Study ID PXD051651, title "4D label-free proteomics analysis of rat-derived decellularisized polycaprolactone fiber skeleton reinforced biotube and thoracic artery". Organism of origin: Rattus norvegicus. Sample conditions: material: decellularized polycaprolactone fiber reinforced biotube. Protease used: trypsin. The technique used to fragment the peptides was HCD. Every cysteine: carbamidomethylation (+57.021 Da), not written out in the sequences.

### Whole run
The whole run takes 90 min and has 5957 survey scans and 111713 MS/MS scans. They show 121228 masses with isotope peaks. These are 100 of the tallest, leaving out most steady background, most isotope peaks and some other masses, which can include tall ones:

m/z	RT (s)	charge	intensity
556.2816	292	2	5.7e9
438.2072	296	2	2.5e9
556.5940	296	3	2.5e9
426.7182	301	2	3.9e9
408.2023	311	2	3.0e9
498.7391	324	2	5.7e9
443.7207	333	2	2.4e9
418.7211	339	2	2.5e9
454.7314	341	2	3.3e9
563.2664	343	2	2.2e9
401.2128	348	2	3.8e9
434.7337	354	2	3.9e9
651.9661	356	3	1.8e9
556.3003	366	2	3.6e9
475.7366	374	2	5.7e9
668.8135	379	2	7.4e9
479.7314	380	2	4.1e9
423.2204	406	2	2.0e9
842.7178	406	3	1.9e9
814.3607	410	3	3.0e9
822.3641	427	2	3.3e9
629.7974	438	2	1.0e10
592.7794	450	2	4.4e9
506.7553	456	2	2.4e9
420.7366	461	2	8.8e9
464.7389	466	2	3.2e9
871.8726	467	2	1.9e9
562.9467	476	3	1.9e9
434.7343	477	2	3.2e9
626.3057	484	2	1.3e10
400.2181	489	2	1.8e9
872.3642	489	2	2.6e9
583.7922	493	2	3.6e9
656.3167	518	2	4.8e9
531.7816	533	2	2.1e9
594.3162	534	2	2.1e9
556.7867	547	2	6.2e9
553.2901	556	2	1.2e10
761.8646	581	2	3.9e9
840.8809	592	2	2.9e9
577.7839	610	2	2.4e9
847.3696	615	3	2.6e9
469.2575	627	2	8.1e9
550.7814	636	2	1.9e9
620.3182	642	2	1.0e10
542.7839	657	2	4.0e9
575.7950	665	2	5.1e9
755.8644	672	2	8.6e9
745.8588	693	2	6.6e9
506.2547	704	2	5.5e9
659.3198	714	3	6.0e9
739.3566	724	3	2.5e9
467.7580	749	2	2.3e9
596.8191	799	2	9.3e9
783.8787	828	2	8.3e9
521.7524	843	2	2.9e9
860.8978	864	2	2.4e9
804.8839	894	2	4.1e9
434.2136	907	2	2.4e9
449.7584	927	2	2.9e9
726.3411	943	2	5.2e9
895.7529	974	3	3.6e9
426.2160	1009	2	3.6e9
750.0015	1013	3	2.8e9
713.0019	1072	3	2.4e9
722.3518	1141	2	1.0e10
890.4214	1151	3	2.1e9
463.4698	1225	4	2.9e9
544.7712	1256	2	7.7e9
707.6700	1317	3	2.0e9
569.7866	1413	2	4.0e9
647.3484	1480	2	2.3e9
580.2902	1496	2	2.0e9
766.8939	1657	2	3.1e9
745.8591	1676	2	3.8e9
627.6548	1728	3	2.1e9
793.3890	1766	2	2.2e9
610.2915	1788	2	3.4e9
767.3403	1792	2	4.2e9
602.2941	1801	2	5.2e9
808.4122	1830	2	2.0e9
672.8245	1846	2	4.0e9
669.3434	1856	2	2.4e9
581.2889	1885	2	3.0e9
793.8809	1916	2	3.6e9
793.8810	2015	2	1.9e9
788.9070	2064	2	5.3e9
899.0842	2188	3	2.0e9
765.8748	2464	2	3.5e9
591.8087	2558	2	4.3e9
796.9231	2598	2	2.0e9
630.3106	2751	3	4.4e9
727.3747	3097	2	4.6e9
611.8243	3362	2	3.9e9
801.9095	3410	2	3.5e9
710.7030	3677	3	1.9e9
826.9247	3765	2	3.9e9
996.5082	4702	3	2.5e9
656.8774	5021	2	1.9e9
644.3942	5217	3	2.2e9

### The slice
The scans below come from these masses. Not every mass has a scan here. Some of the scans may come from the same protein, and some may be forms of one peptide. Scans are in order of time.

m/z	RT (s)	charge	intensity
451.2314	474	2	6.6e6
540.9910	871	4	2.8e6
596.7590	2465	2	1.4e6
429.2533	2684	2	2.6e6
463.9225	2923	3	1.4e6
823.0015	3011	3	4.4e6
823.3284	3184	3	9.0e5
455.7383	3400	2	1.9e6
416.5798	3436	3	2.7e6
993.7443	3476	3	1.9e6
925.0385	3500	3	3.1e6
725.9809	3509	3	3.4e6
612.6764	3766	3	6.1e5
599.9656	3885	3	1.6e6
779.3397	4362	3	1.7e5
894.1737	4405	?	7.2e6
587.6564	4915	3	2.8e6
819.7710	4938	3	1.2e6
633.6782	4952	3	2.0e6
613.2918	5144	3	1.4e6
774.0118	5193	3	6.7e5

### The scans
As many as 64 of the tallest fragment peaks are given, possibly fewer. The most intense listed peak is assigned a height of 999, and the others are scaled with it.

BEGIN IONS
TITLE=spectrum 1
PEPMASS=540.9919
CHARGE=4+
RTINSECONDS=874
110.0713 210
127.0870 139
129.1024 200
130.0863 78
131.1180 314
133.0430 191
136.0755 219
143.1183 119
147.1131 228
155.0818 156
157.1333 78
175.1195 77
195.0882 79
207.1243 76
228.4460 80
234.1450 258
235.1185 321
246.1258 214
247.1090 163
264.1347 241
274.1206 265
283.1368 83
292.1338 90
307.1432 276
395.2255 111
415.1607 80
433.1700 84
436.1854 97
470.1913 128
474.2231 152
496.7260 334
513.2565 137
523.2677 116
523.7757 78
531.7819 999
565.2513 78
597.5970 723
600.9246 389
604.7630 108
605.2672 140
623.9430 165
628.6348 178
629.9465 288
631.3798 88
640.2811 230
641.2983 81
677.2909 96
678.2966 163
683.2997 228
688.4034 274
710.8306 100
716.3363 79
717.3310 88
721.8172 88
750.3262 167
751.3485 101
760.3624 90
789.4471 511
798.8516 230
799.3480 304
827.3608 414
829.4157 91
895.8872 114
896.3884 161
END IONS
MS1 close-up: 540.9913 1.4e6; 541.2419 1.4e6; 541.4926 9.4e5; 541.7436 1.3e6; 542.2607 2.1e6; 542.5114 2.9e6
Matched peaks:
147.11,y1 +K
307.14,y2 +C
436.19,y3 +E
496.73,y8²⁺
604.76,y10²⁺ +TD
640.28,y11²⁺ +A
721.82,y12²⁺ +Y
750.33,y13²⁺ +G
798.85,y14²⁺ +P
827.36,y15²⁺ +G
895.89,y16²⁺ +H
597.60,y16³⁺
629.95,y17³⁺ +P
274.12,b2 +IC
565.25,b5 +PHG
129.10,y1-H2O
130.09,y1-NH3
246.13,a2
110.07,immonium H
133.04,immonium C(cam)
136.08,immonium Y
605.27,y10²⁺ M+1
799.35,y14²⁺ M+1
896.39,y16²⁺ M+1
First choice: ICPHGPGYATDGRDIDECK [almost certain, 99%]
Source protein: Fibrillin-2 (Fbn2, F1M5Q4)

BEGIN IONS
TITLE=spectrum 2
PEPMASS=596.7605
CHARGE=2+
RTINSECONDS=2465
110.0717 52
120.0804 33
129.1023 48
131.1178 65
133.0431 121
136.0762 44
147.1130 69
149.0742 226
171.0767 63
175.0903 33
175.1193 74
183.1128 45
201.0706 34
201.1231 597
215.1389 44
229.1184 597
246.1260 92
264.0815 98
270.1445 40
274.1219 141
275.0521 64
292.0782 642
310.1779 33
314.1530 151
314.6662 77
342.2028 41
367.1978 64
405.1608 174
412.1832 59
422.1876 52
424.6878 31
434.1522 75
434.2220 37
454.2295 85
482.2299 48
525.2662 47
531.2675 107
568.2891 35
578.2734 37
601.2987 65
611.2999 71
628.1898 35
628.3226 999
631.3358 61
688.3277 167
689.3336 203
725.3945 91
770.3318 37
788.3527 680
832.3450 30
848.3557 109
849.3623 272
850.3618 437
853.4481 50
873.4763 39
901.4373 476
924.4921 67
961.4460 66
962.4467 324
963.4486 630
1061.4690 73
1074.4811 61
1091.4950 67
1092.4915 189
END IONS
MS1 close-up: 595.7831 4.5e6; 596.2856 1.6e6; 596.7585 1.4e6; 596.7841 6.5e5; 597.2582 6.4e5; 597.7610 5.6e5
Matched peaks:
175.12,y1 +R
434.22,y4 +GMA
531.27,y5 +P
628.32,y6 +P
314.67,y6²⁺
788.35,y7 +C
901.44,y8 +I
1061.47,y9 +C
292.08,b2 +MC
405.16,b3 +I
611.30,y6-NH3
264.08,a2
434.15,internal-CIC
133.04,immonium C(cam)
First choice: MCICPPGMAR [almost certain, 99%]
Source protein: Fibrillin-2 (Fbn2, F1M5Q4)

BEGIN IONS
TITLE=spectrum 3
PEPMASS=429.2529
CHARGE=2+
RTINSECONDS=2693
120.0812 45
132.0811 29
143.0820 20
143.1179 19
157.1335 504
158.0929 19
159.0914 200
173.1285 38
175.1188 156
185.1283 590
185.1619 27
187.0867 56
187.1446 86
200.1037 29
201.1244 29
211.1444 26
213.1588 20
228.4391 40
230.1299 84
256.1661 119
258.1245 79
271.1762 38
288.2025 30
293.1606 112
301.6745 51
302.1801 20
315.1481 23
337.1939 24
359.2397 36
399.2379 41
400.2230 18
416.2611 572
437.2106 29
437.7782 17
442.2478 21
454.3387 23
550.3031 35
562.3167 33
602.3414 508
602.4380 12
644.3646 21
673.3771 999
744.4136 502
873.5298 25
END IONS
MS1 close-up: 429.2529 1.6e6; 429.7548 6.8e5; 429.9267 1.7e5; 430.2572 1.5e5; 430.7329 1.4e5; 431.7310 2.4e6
Matched peaks:
175.12,y1 +R
288.20,y2 +L
359.24,y3 +A
416.26,y4 +G
602.34,y5 +W
301.67,y5²⁺
673.38,y6 +A
337.19,y6²⁺
744.41,y7 +A
185.13,b2 +LA
256.17,b3 +A
442.25,b4 +W
158.09,y1-NH3
271.18,y2-NH3
399.24,y4-NH3
293.16,y5-NH3²⁺
157.13,a2
143.08,internal-AA
230.13,internal-AW-CO
258.12,internal-AW
159.09,immonium W
First choice: LAAWGALR [almost certain, 99%]
Source protein: a variant or close relative of Antigen peptide transporter 1 (Tap1, P36370)

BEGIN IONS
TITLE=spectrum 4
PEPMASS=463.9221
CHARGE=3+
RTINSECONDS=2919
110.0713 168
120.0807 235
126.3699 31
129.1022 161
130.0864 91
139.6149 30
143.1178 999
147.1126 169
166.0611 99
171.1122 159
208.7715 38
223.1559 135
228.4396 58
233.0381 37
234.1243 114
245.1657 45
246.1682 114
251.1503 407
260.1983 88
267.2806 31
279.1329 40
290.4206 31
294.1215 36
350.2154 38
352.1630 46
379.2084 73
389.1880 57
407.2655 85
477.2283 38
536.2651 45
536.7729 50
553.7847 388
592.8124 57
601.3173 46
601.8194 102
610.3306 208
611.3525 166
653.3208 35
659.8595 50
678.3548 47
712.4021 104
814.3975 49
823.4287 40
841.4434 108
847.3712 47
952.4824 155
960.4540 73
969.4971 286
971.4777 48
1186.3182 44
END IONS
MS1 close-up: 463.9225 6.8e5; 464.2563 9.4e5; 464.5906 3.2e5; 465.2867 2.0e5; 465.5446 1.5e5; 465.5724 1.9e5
Matched peaks:
147.11,y1 +K
260.20,y2 +L
407.27,y3 +F
611.35,y5 +GF
712.40,y6 +T
841.44,y7 +E
969.50,y8 +Q
553.78,y9²⁺ +H
610.33,y10²⁺ +L
659.86,y11²⁺ +V
171.11,b2 +AV
678.35,b6
129.10,y1-H2O
130.09,y1-NH3
823.43,y7-H2O
952.48,y8-NH3
601.32,y10-H2O²⁺
601.82,y10-NH3²⁺
143.12,a2
223.16,internal-LH-CO
251.15,internal-LH
350.22,internal-VLH
352.16,internal-GFF
379.21,internal-LHQ
110.07,immonium H
120.08,immonium F
First choice: AVLHQETGFFLK [almost certain, 99%]
Source protein: Antigen peptide transporter 1 (Tap1, P36370)

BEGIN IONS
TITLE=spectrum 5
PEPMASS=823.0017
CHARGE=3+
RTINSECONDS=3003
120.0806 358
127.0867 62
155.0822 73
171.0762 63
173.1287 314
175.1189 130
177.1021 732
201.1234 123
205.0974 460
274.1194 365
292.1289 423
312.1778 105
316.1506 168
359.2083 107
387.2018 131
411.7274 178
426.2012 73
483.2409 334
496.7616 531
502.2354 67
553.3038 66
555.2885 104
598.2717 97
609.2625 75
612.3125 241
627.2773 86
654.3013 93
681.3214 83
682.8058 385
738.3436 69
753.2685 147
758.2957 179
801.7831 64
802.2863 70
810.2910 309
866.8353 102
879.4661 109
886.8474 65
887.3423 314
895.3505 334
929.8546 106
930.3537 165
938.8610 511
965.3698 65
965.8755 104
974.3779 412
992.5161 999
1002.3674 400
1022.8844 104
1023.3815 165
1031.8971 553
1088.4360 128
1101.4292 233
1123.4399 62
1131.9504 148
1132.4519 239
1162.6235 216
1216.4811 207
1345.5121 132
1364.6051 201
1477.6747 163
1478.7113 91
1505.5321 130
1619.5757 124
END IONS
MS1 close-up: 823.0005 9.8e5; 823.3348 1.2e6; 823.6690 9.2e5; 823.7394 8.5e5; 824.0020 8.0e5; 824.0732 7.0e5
Matched peaks:
175.12,y1 +R
312.18,y2 +H
483.24,y4 +GN
598.27,y5 +D
758.30,y6 +C
887.34,y7 +E
1002.37,y8 +D
1101.43,y9 +V
1216.48,y10 +D
1345.51,y11 +E
1505.53,y12 +C
753.27,y12²⁺
1619.58,y13 +N
810.29,y13²⁺
866.84,y14²⁺ +L
895.35,y15²⁺ +G
938.86,y16²⁺ +S
974.38,y17²⁺ +A
1031.90,y18²⁺ +D
1088.44,y19²⁺ +L
1131.95,y20²⁺ +S
205.10,b2 +GF
292.13,b3 +S
801.78,y13-NH3²⁺
929.85,y16-H2O²⁺
930.35,y16-NH3²⁺
965.37,y17-H2O²⁺
965.88,y17-NH3²⁺
1022.88,y18-H2O²⁺
1023.38,y18-NH3²⁺
1123.44,y20-NH3²⁺
274.12,b3-H2O
387.20,b4-H2O
502.24,b5-H2O
177.10,a2
173.13,internal-SL-CO
201.12,internal-SL
316.15,internal-SLD
120.08,immonium F
802.29,y13-NH3²⁺ M+1
1132.45,y20²⁺ M+1
First choice: GFSLDASGLNCEDVDECDGNHR [almost certain, 99%]
Source protein: Fibrillin-2 (Fbn2, F1M5Q4)

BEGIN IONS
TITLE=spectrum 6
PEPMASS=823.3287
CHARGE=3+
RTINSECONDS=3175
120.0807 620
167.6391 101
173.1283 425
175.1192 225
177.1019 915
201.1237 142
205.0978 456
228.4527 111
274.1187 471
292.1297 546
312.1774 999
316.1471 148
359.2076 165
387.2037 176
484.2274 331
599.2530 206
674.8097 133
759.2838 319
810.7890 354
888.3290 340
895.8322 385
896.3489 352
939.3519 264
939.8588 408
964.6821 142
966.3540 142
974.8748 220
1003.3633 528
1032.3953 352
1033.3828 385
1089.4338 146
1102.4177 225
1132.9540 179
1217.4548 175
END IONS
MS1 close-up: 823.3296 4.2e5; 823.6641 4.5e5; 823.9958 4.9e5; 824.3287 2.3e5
Compared with scan 5, this peptide measures about 0.98 Da heavier. Shared peaks include scan 5's b2, b3, y1 and y2. Shifted by that mass: scan 5's y4 to 484.23, y5 to 599.25, y6 to 759.28, y7 to 888.33, y8 to 1003.36.
Matched peaks:
175.12,y1 +R
312.18,y2 +H
484.23,y4 +GN[+0.9840]
599.25,y5 +D
759.28,y6 +C
888.33,y7 +E
1003.36,y8 +D
1102.42,y9 +V
1217.45,y10 +D
810.79,y13²⁺ +NCE
895.83,y15²⁺ +GL
939.35,y16²⁺ +S
974.87,y17²⁺ +A
1032.40,y18²⁺ +D
205.10,b2 +GF
292.13,b3 +S
966.35,y17-NH3²⁺
274.12,b3-H2O
387.20,b4-H2O
177.10,a2
173.13,internal-SL-CO
201.12,internal-SL
120.08,immonium F
939.86,y16²⁺ M+1
First choice: GFSLDASGLNCEDVDECDGN[+0.9840]HR [almost certain, 98%]
Source protein: Fibrillin-2 (Fbn2, F1M5Q4)

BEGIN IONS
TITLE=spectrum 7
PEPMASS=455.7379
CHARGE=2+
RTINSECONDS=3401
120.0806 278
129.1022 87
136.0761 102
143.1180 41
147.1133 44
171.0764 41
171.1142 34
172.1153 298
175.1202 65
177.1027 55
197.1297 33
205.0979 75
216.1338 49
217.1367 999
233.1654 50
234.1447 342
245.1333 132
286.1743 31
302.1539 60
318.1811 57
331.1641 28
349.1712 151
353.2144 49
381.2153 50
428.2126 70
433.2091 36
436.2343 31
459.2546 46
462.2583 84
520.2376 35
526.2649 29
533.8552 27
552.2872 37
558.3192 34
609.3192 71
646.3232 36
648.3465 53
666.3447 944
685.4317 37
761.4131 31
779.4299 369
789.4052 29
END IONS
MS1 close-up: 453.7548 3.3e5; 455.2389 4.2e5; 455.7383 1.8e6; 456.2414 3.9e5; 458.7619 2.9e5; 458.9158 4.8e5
Matched peaks:
147.11,y1 +K
234.14,y2 +S
349.17,y3 +D
462.26,y4 +L
609.32,y5 +F
666.34,y6 +G
779.43,y7 +L
245.13,b2 +ML
302.15,b3 +G
129.10,y1-H2O
216.13,y2-H2O
331.16,y3-H2O
761.41,y7-H2O
381.22,y7-H2O²⁺
217.14,a2
143.12,internal-LG-CO
171.11,internal-LG
177.10,internal-GF-CO
205.10,internal-GF
318.18,internal-LGF
433.21,internal-GFLD
120.08,immonium F
First choice: MLGFLDSK [almost certain, 99%]
Source protein: Antigen peptide transporter 1 (Tap1, P36370)

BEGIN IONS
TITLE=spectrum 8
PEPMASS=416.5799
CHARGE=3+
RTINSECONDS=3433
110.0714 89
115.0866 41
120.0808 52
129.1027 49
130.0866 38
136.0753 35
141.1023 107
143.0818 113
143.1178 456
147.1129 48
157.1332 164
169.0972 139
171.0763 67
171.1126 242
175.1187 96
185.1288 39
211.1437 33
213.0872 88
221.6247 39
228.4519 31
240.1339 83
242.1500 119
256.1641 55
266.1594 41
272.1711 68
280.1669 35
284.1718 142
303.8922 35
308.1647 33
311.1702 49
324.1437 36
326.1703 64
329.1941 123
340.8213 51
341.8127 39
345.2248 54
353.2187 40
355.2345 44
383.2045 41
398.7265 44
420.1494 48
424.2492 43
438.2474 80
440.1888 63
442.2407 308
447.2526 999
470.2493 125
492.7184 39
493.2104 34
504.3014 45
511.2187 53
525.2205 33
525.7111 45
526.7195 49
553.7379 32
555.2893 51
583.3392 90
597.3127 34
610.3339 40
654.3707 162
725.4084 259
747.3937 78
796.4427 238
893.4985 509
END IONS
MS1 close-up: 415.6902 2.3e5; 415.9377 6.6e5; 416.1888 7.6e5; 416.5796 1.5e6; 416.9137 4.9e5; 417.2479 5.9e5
Matched peaks:
147.11,y1 +K
284.17,y2 +H
470.25,y3 +W
583.34,y4 +L
654.37,y5 +A
725.41,y6 +A
796.44,y7 +A
398.73,y7²⁺
893.50,y8 +P
447.25,y8²⁺
171.11,b2 +VA
242.15,b3 +A
355.23,b4 +L
129.10,y1-H2O
130.09,y1-NH3
266.16,y2-H2O
143.12,a2
115.09,internal-AA-CO
141.10,internal-PA-CO
143.08,internal-AA
157.13,internal-AL-CO
169.10,internal-PA
185.13,internal-AL
211.14,internal-LP
240.13,internal-PAA
256.16,internal-AAL
311.17,internal-PAAA
324.14,internal-WH
353.22,internal-AALP
610.33,internal-PAAALW
110.07,immonium H
First choice: VAALPAAALWHK [almost certain, 99%]
Source protein: Antigen peptide transporter 1 (Tap1, P36370)

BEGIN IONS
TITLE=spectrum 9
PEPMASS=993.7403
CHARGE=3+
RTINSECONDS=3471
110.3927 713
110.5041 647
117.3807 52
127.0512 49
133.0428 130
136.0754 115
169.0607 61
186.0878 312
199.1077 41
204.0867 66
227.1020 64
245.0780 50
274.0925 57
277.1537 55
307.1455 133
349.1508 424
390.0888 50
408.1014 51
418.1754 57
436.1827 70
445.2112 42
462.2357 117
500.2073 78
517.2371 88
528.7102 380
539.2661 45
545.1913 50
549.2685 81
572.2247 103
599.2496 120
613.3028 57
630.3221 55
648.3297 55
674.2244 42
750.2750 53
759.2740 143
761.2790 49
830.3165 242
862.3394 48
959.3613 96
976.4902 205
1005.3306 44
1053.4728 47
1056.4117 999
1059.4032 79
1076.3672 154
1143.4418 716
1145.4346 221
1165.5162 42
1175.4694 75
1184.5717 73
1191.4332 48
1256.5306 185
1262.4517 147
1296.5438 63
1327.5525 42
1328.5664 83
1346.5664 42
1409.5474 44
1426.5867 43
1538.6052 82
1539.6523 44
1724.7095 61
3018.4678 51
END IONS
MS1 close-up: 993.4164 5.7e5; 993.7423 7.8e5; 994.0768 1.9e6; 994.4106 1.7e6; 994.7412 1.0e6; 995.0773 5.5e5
Matched peaks:
307.15,y2 +CK
436.18,y3 +E
599.25,y4 +Y
759.27,y5 +C
830.32,y6 +A
959.36,y7 +E
1056.41,y8 +P
528.71,y8²⁺
1143.44,y9 +S
572.22,y9²⁺
1256.53,y10 +L
1327.55,y11 +A
186.09,b2 +GQ
349.15,b3 +Y
462.24,b4 +L
549.27,b5 +S
648.33,b6 +V
1409.55,b13
1538.61,b14 +E
418.18,y3-H2O
169.06,b2-NH3
445.21,b4-NH3
630.32,b6-H2O
199.11,internal-PE-CO
227.10,internal-PE
245.08,internal-ED
277.15,internal-YL
750.28,internal-PEACYE
133.04,immonium C(cam)
136.08,immonium Y
First choice: GQYLSVDSEAEDDENALSPEACYECK [almost certain, 99%]
Source protein: Fibrillin-2 (Fbn2, F1M5Q4)

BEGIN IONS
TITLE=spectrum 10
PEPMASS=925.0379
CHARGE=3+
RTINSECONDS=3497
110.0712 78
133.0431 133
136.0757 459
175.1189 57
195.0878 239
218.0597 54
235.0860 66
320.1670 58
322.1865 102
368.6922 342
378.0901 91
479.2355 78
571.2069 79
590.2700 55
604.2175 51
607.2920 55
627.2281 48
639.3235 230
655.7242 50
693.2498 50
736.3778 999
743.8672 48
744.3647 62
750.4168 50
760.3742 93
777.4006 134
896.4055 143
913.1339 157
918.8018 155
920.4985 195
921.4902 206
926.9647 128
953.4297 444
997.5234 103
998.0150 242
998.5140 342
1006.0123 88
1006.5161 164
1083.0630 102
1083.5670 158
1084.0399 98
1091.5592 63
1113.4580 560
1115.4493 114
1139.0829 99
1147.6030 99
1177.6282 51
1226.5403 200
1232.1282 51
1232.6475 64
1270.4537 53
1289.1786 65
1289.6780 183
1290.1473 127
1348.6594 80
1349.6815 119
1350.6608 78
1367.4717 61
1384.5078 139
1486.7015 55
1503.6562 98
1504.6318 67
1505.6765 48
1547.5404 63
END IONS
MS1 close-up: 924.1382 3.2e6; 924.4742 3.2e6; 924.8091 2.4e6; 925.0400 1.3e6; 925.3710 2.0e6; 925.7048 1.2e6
Matched peaks:
175.12,y1 +R
322.19,y2 +F
639.32,y5 +PGY
320.17,y5²⁺
736.38,y6 +P
368.69,y6²⁺
896.41,y7 +C
953.43,y8 +G
1113.46,y9 +C
1226.54,y10 +L
1503.66,y13 +GGY
1270.45,b11
1384.51,b13 +GG
1547.54,b14 +Y
604.22,b5-H2O
1367.47,b13-NH3
218.06,internal-GC
378.09,internal-CGC
133.04,immonium C(cam)
136.08,immonium Y
First choice: NPCSYGCSNTEGGYLCGCPPGYFR [highly likely, 90%]
Source protein: Fibrillin-2 (Fbn2, F1M5Q4)

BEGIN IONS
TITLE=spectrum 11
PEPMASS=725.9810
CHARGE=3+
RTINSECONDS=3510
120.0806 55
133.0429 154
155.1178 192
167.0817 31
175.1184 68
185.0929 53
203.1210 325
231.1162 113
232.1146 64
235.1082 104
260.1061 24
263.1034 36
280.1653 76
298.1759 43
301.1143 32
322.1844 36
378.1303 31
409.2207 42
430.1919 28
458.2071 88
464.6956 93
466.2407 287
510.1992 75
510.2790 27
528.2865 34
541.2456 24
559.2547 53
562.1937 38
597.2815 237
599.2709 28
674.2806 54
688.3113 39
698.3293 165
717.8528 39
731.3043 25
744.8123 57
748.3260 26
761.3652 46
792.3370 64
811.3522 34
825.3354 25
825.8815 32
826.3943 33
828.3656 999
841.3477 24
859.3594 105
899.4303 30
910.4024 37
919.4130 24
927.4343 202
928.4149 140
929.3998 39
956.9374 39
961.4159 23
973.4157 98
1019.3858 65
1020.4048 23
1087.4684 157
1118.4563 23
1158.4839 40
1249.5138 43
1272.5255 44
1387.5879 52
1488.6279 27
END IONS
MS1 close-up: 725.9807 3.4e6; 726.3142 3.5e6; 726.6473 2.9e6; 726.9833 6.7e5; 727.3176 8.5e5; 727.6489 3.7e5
Matched peaks:
175.12,y1 +R
322.18,y2 +F
409.22,y3 +S
466.24,y4 +G
828.37,y7 +NTM[+15.9949]
927.43,y8 +V
1087.47,y9 +C
1272.53,y11 +GQ
1387.59,y12 +N[+0.9840]
1488.63,y13 +T
744.81,y13²⁺
973.42,y17²⁺
231.12,b2 +VM
528.29,b5 +PSL
688.31,b6 +C
961.42,b9 +TN[+0.9840]G
1249.51,b11 +QC
811.35,y7-NH3
910.40,y8-NH3
599.27,y10-H2O²⁺
510.28,b5-H2O
203.12,a2
167.08,internal-PS-H2O
185.09,internal-PS
235.11,internal-SF
260.11,internal-CV
280.17,internal-PSL-H2O
298.18,internal-PSL
301.11,internal-N[+0.9840]GQ
458.21,internal-PSLC
559.25,internal-PSLCT
674.28,internal-PSLCTN[+0.9840]
120.08,immonium F
133.04,immonium C(cam)
First choice: VMPSLCTN[+0.9840]GQCVNTM[+15.9949]GSFR [almost certain, 98%]
Source protein: Fibrillin-2 (Fbn2, F1M5Q4)

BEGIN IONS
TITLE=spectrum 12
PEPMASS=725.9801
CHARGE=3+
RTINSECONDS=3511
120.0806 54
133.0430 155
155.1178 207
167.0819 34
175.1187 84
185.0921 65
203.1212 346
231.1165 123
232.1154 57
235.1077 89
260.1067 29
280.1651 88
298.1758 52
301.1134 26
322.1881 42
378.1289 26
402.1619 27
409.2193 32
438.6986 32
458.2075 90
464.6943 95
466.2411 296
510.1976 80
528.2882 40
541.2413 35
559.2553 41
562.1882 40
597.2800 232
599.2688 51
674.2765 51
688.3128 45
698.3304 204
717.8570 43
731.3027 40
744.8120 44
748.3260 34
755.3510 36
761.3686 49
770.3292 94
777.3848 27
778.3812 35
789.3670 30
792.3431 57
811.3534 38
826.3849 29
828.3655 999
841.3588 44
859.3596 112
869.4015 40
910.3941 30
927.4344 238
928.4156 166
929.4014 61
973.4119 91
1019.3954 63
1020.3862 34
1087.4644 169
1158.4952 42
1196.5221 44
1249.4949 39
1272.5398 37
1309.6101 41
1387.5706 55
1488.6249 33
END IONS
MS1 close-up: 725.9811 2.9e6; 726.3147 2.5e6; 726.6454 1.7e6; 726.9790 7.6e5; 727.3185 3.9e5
Same precursor as scan 11 and at about the same time. The peaks in common include scan 11's y7, y8, y9, y11, y12, y13, y13²⁺ and y17²⁺.
Matched peaks:
175.12,y1 +R
322.19,y2 +F
409.22,y3 +S
466.24,y4 +G
828.37,y7 +NTM[+15.9949]
927.43,y8 +V
1087.46,y9 +C
1272.54,y11 +GQ
1387.57,y12 +N[+0.9840]
1488.62,y13 +T
744.81,y13²⁺
973.41,y17²⁺
231.12,b2 +VM
528.29,b5 +PSL
688.31,b6 +C
789.37,b7 +T
1249.49,b11
203.12,a2
761.37,a7
167.08,internal-PS-H2O
185.09,internal-PS
235.11,internal-SF
260.11,internal-CV
280.17,internal-PSL-H2O
298.18,internal-PSL
301.11,internal-N[+0.9840]GQ
402.16,internal-TN[+0.9840]GQ
458.21,internal-PSLC
559.26,internal-PSLCT
674.28,internal-PSLCTN[+0.9840]
120.08,immonium F
133.04,immonium C(cam)
First choice: VMPSLCTN[+0.9840]GQCVNTM[+15.9949]GSFR [almost certain, 98%]
Source protein: Fibrillin-2 (Fbn2, F1M5Q4)

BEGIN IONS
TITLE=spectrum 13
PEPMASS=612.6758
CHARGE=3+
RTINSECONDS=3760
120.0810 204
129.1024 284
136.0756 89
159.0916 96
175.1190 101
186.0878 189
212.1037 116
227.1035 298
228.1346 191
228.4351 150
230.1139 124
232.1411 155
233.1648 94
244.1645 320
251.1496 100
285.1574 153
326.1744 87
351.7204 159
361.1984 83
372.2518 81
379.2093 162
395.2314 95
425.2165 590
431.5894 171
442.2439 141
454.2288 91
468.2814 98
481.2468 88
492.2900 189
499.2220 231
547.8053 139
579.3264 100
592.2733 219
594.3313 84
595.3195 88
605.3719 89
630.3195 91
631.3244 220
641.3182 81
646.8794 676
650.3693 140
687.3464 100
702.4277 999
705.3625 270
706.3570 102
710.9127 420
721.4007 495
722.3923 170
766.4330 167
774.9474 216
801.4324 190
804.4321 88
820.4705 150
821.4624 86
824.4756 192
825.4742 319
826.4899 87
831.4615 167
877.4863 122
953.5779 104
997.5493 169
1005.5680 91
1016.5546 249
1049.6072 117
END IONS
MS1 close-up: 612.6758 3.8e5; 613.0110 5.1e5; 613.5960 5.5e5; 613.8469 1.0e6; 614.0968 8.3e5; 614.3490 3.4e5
Matched peaks:
175.12,y1 +R
232.14,y2 +G
379.21,y3 +F
492.29,y4 +L
605.37,y5 +L
702.43,y6 +P
351.72,y6²⁺
831.46,y7 +E
1016.55,y9 +GQ
251.15,b2 +LH
579.33,b5 +TQV
650.37,b6 +A
721.40,b7 +A
361.20,b7²⁺
820.47,b8 +V
877.49,b9 +G
228.13,internal-AVG
285.16,internal-VGQ
120.08,immonium F
First choice: LHTQVAAVGQEPLLFGR [almost certain, 99%]
Source protein: Antigen peptide transporter 1 (Tap1, P36370)

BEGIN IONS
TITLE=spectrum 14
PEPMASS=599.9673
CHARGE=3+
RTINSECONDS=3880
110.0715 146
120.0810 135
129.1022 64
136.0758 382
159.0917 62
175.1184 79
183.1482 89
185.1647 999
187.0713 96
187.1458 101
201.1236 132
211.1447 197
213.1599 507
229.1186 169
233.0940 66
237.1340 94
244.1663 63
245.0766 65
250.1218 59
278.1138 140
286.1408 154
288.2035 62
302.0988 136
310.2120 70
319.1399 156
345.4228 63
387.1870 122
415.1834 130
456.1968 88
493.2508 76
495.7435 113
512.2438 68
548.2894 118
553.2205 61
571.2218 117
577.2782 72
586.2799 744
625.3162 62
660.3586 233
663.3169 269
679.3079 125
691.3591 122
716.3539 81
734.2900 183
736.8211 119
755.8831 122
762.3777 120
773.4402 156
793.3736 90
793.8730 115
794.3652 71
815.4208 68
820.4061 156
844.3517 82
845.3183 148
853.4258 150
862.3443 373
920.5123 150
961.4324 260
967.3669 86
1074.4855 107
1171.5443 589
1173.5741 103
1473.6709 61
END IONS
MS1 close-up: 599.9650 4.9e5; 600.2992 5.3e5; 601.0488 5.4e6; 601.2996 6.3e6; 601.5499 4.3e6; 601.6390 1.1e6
Matched peaks:
319.14,y2 +HY
456.20,y3 +H
571.22,y4 +D
734.29,y5 +Y
862.34,y6 +Q
961.43,y7 +V
1074.49,y8 +L
1171.54,y9 +P
586.28,y9²⁺
679.31,y11²⁺ +GE
736.82,y12²⁺ +D
793.37,y13²⁺ +L
213.16,b2 +VL
553.22,y4-H2O
844.35,y6-H2O
845.32,y6-NH3
577.28,y9-H2O²⁺
185.16,a2
183.15,internal-PL-CO
187.07,internal-GE
201.12,internal-LD-CO
211.14,internal-PL
229.12,internal-LD
286.14,internal-LDG
302.10,internal-DGE
310.21,internal-PLV
415.18,internal-LDGE
716.35,internal-PLVQYD
110.07,immonium H
136.08,immonium Y
793.87,y13²⁺ M+1
First choice: VLLDGEPLVQYDHHY [almost certain, 99%]
Source protein: Antigen peptide transporter 1 (Tap1, P36370)

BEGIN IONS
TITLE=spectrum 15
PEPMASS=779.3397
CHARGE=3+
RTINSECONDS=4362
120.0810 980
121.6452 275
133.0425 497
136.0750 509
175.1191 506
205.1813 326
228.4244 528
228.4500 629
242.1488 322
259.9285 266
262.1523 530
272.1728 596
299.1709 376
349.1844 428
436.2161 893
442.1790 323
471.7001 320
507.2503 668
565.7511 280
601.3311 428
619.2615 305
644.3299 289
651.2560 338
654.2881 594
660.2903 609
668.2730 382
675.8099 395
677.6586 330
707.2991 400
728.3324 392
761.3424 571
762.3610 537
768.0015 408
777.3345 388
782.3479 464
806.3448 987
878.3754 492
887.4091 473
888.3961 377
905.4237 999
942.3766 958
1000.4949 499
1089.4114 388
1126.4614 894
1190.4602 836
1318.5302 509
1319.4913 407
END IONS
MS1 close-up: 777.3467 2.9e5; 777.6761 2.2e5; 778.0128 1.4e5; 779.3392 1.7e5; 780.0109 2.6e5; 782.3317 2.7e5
Matched peaks:
175.12,y1 +R
262.15,y2 +S
349.18,y3 +S
436.22,y4 +S
507.25,y5 +A
654.29,y6 +M[+15.9949]
782.35,y7 +Q
942.38,y8 +C
471.70,y8²⁺
1089.41,y9 +M[+15.9949]
1190.46,y10 +T
1318.53,y11 +Q
299.17,b3 +QGL
806.34,b7
905.42,b8 +V
878.38,y8-CH4SO
1126.46,y10-CH4SO
651.26,y11-NH3²⁺
707.30,y12-H2O²⁺
442.18,b4-NH3
660.29,b6-NH3
887.41,b8-H2O
888.40,b8-NH3
1000.49,b9-H2O
242.15,internal-LQ
120.08,immonium F
133.04,immonium C(cam)
First choice: QGLCFAEVLQTM[+15.9949]CQM[+15.9949]ASSSR [almost certain, 99%]
Source protein: Fibrillin-2 (Fbn2, F1M5Q4)

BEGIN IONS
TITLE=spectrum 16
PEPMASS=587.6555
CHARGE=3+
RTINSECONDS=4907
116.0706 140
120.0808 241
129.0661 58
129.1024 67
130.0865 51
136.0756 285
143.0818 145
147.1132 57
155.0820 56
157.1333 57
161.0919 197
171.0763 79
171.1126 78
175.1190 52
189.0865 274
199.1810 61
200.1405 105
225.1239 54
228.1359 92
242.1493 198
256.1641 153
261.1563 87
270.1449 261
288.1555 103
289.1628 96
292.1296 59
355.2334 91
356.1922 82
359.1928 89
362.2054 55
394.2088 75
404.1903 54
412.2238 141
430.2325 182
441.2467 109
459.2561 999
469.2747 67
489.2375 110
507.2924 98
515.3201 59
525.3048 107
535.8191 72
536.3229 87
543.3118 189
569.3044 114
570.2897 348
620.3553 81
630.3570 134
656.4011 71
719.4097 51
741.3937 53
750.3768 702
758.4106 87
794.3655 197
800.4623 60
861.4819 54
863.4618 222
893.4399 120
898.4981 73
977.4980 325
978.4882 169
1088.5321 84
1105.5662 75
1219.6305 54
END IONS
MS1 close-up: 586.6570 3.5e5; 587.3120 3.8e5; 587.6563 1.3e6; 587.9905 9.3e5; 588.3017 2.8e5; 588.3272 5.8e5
Matched peaks:
147.11,y1 +K
261.16,y3 +GG
362.21,y4 +T
459.26,y5 +P
750.38,y7 +YQ
863.46,y8 +L
977.50,y9 +N
1105.57,y10 +Q
189.09,b2 +ST
288.16,b3 +V
359.19,b4 +A
430.23,b5 +A
543.31,b6 +L
656.40,b7 +L
898.50,b9 +QN
129.10,y1-H2O
130.09,y1-NH3
441.25,y5-H2O
569.30,y6-H2O
570.29,y6-NH3
1088.53,y10-NH3
171.08,b2-H2O
270.14,b3-H2O
412.22,b5-H2O
525.30,b6-H2O
161.09,a2
515.32,a6
143.08,internal-AA
171.11,internal-VA
200.14,internal-NL-CO
228.14,internal-NL
242.15,internal-LQ
256.16,internal-AAL
292.13,internal-YQ
355.23,internal-LLQ
356.19,internal-LQN
469.27,internal-LLQN
136.08,immonium Y
First choice: STVAALLQNLYQPTGGK [almost certain, 99%]
Source protein: Antigen peptide transporter 1 (Tap1, P36370)

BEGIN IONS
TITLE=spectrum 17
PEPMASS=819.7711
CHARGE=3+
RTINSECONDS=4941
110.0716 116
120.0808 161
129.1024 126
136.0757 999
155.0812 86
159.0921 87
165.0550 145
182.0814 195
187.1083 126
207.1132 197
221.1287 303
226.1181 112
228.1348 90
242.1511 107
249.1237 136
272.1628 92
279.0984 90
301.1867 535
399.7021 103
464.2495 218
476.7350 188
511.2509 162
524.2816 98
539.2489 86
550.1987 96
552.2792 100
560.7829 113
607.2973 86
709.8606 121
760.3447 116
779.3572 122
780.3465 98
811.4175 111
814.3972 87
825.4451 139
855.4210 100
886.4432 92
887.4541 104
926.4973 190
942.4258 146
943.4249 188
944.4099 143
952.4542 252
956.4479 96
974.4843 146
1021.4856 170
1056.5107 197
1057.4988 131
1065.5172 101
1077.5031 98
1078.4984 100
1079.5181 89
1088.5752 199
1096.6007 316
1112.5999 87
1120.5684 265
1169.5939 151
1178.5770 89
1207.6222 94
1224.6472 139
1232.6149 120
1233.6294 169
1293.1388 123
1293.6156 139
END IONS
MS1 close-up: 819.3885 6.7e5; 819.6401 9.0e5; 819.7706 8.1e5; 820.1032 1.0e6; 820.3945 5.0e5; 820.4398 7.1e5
Matched peaks:
301.19,y3 +PGK
464.25,y4 +Y
825.45,y7 +FTL
926.50,y8 +T
1096.60,y10 +GL
1224.65,y11 +Q
1021.49,b9
511.25,b9²⁺
1120.57,b10 +V
560.78,b10²⁺
1233.63,b11 +L
709.86,b13²⁺ +QG
129.10,y1-H2O
187.11,y2-NH3
1207.62,y11-NH3
207.11,a2
155.08,internal-PG
221.13,internal-TF-CO
228.13,internal-VQ
242.15,internal-LQ
249.12,internal-TF
110.07,immonium H
120.08,immonium F
136.08,immonium Y
First choice: AYPNHPNVQVLQGLTFTLYPGK [highly likely, 90%]
Source protein: Antigen peptide transporter 1 (Tap1, P36370)

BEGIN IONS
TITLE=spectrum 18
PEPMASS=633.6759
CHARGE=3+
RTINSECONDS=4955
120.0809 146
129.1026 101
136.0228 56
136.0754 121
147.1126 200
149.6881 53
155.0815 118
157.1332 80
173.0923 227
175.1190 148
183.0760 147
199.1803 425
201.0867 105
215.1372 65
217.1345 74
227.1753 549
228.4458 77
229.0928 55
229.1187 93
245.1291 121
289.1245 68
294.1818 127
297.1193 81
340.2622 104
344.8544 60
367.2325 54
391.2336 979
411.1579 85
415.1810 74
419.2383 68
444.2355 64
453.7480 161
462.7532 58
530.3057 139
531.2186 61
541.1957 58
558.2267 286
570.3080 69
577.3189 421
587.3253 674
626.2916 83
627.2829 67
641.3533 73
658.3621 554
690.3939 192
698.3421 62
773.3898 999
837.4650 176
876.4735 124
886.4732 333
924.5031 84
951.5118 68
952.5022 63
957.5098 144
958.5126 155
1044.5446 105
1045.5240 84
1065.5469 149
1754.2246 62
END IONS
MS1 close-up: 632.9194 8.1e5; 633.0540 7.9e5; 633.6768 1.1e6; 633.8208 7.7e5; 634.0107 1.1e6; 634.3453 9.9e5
Matched peaks:
175.12,y1 +R
530.31,y4 +NQL
587.33,y5 +G
658.36,y6 +A
773.39,y7 +D
886.47,y8 +L
957.51,y9 +A
1044.54,y10 +S
227.18,b2 +LL
340.26,b3 +I
837.47,b8-H2O
924.50,b9-H2O
199.18,a2
155.08,internal-AT-H2O
173.09,internal-AT
229.12,internal-LD
415.18,internal-LDDA
958.51,y9 M+1
First choice: LLILDDATSALDAGNQLR [almost certain, 99%]
Source protein: Antigen peptide transporter 1 (Tap1, P36370)
Another precursor seems to contribute: EANNFLWPFK/2 at m/z 633.32, with y1 147.11, b2 201.09, y2 294.18, y3 391.23, y5 690.39, y7 951.51, y8 1065.55

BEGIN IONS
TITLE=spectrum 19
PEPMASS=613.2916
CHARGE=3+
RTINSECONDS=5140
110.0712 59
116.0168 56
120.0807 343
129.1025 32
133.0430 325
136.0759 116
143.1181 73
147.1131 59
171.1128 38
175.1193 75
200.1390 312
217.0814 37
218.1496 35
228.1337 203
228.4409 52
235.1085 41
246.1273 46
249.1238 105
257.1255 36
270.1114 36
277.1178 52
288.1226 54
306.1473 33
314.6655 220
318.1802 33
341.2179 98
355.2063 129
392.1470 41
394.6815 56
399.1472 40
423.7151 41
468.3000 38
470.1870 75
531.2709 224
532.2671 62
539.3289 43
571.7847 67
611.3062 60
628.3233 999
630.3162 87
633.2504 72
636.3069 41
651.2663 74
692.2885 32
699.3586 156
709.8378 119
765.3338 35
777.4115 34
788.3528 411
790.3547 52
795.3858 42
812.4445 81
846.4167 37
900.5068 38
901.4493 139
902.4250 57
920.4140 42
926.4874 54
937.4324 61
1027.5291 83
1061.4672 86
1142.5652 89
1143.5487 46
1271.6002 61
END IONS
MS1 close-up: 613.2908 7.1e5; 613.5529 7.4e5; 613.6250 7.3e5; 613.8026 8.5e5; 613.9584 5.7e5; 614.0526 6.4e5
Relative to scan 2, this peptide measures about 645.35 Da heavier. Recurring here: scan 2's y1, y5, y6, y6²⁺, y7, y8 and y9. Shifted by that mass: scan 2's b2 to 937.43 (b8 here).
Matched peaks:
175.12,y1 +R
531.27,y5
628.32,y6 +P
314.67,y6²⁺
788.35,y7 +C
394.68,y7²⁺
901.45,y8 +I
1061.47,y9 +C
228.13,b2 +NL
341.22,b3 +I
937.43,b8
306.15,y6-NH3²⁺
200.14,a2
143.12,internal-IG-CO
171.11,internal-IG
249.12,internal-TF
120.08,immonium F
133.04,immonium C(cam)
First choice: NLIGTFMCICPPGMAR [almost certain, 99%]
Source protein: Fibrillin-2 (Fbn2, F1M5Q4)

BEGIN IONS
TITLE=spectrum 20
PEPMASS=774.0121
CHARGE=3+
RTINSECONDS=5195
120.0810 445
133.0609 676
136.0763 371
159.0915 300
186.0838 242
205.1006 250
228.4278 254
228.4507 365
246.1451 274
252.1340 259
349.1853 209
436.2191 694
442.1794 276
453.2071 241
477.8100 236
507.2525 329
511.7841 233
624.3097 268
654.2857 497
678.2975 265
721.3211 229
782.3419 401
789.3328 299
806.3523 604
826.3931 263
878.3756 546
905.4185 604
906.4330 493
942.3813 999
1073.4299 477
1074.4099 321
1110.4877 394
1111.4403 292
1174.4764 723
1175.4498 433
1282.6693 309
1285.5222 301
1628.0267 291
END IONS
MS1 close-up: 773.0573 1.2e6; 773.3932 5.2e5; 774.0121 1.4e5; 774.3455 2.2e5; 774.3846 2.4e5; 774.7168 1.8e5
Relative to scan 15, this peptide measures about 15.98 Da lighter. Recurring here: that scan's b7, b8, y3, y4, y5, y6, y7 and y8. Shifted by that mass: scan 15's y9 to 1073.43, y10 to 1174.48.
Matched peaks:
349.19,y3 +SSR
436.22,y4 +S
507.25,y5 +A
654.29,y6 +M[+15.9949]
782.34,y7 +Q
942.38,y8 +C
1073.43,y9 +M
1174.48,y10 +T
186.08,b2 +QG
806.35,b7
905.42,b8 +V
878.38,y8-CH4SO
1285.52,y11-NH3
442.18,b4-NH3
789.33,b7-NH3
120.08,immonium F
First choice: QGLCFAEVLQTMCQM[+15.9949]ASSSR [almost certain, 99%]
Source protein: Fibrillin-2 (Fbn2, F1M5Q4)

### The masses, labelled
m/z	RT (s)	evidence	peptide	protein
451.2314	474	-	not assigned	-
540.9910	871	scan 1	ICPHGPGYATDGRDIDECK	Fbn2
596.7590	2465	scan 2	MCICPPGMAR	Fbn2
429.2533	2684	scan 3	LAAWGALR	a variant or close relative of Tap1
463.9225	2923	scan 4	AVLHQETGFFLK	Tap1
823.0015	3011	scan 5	GFSLDASGLNCEDVDECDGNHR	Fbn2
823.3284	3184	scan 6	GFSLDASGLNCEDVDECDGN[+0.9840]HR	Fbn2
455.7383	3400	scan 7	MLGFLDSK	Tap1
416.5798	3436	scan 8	VAALPAAALWHK	Tap1
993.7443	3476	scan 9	GQYLSVDSEAEDDENALSPEACYECK	Fbn2
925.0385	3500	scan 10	NPCSYGCSNTEGGYLCGCPPGYFR	Fbn2
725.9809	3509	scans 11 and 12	VMPSLCTN[+0.9840]GQCVNTM[+15.9949]GSFR	Fbn2
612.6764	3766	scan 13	LHTQVAAVGQEPLLFGR	Tap1
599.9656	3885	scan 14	VLLDGEPLVQYDHHY	Tap1
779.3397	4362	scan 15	QGLCFAEVLQTM[+15.9949]CQM[+15.9949]ASSSR	Fbn2
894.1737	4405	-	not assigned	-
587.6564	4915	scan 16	STVAALLQNLYQPTGGK	Tap1
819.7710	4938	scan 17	AYPNHPNVQVLQGLTFTLYPGK	Tap1
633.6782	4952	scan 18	LLILDDATSALDAGNQLR	Tap1
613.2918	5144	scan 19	NLIGTFMCICPPGMAR	Fbn2
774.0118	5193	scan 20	QGLCFAEVLQTMCQM[+15.9949]ASSSR	Fbn2

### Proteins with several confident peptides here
- Scans 1, 2, 5, 6, 9, 10, 11, 12, 15, 19 and 20: 8 peptides of Fibrillin-2 (Fbn2, F1M5Q4). These scans cover residues 2307-2322, 2376-2395, 2429-2466, 2595-2616, 2697-2720 and 2735-2760 of its 2907 residues.
- Scans 3, 4, 7, 8, 13, 14, 16, 17 and 18: 9 peptides of Antigen peptide transporter 1 (Tap1, P36370) or of its close relatives.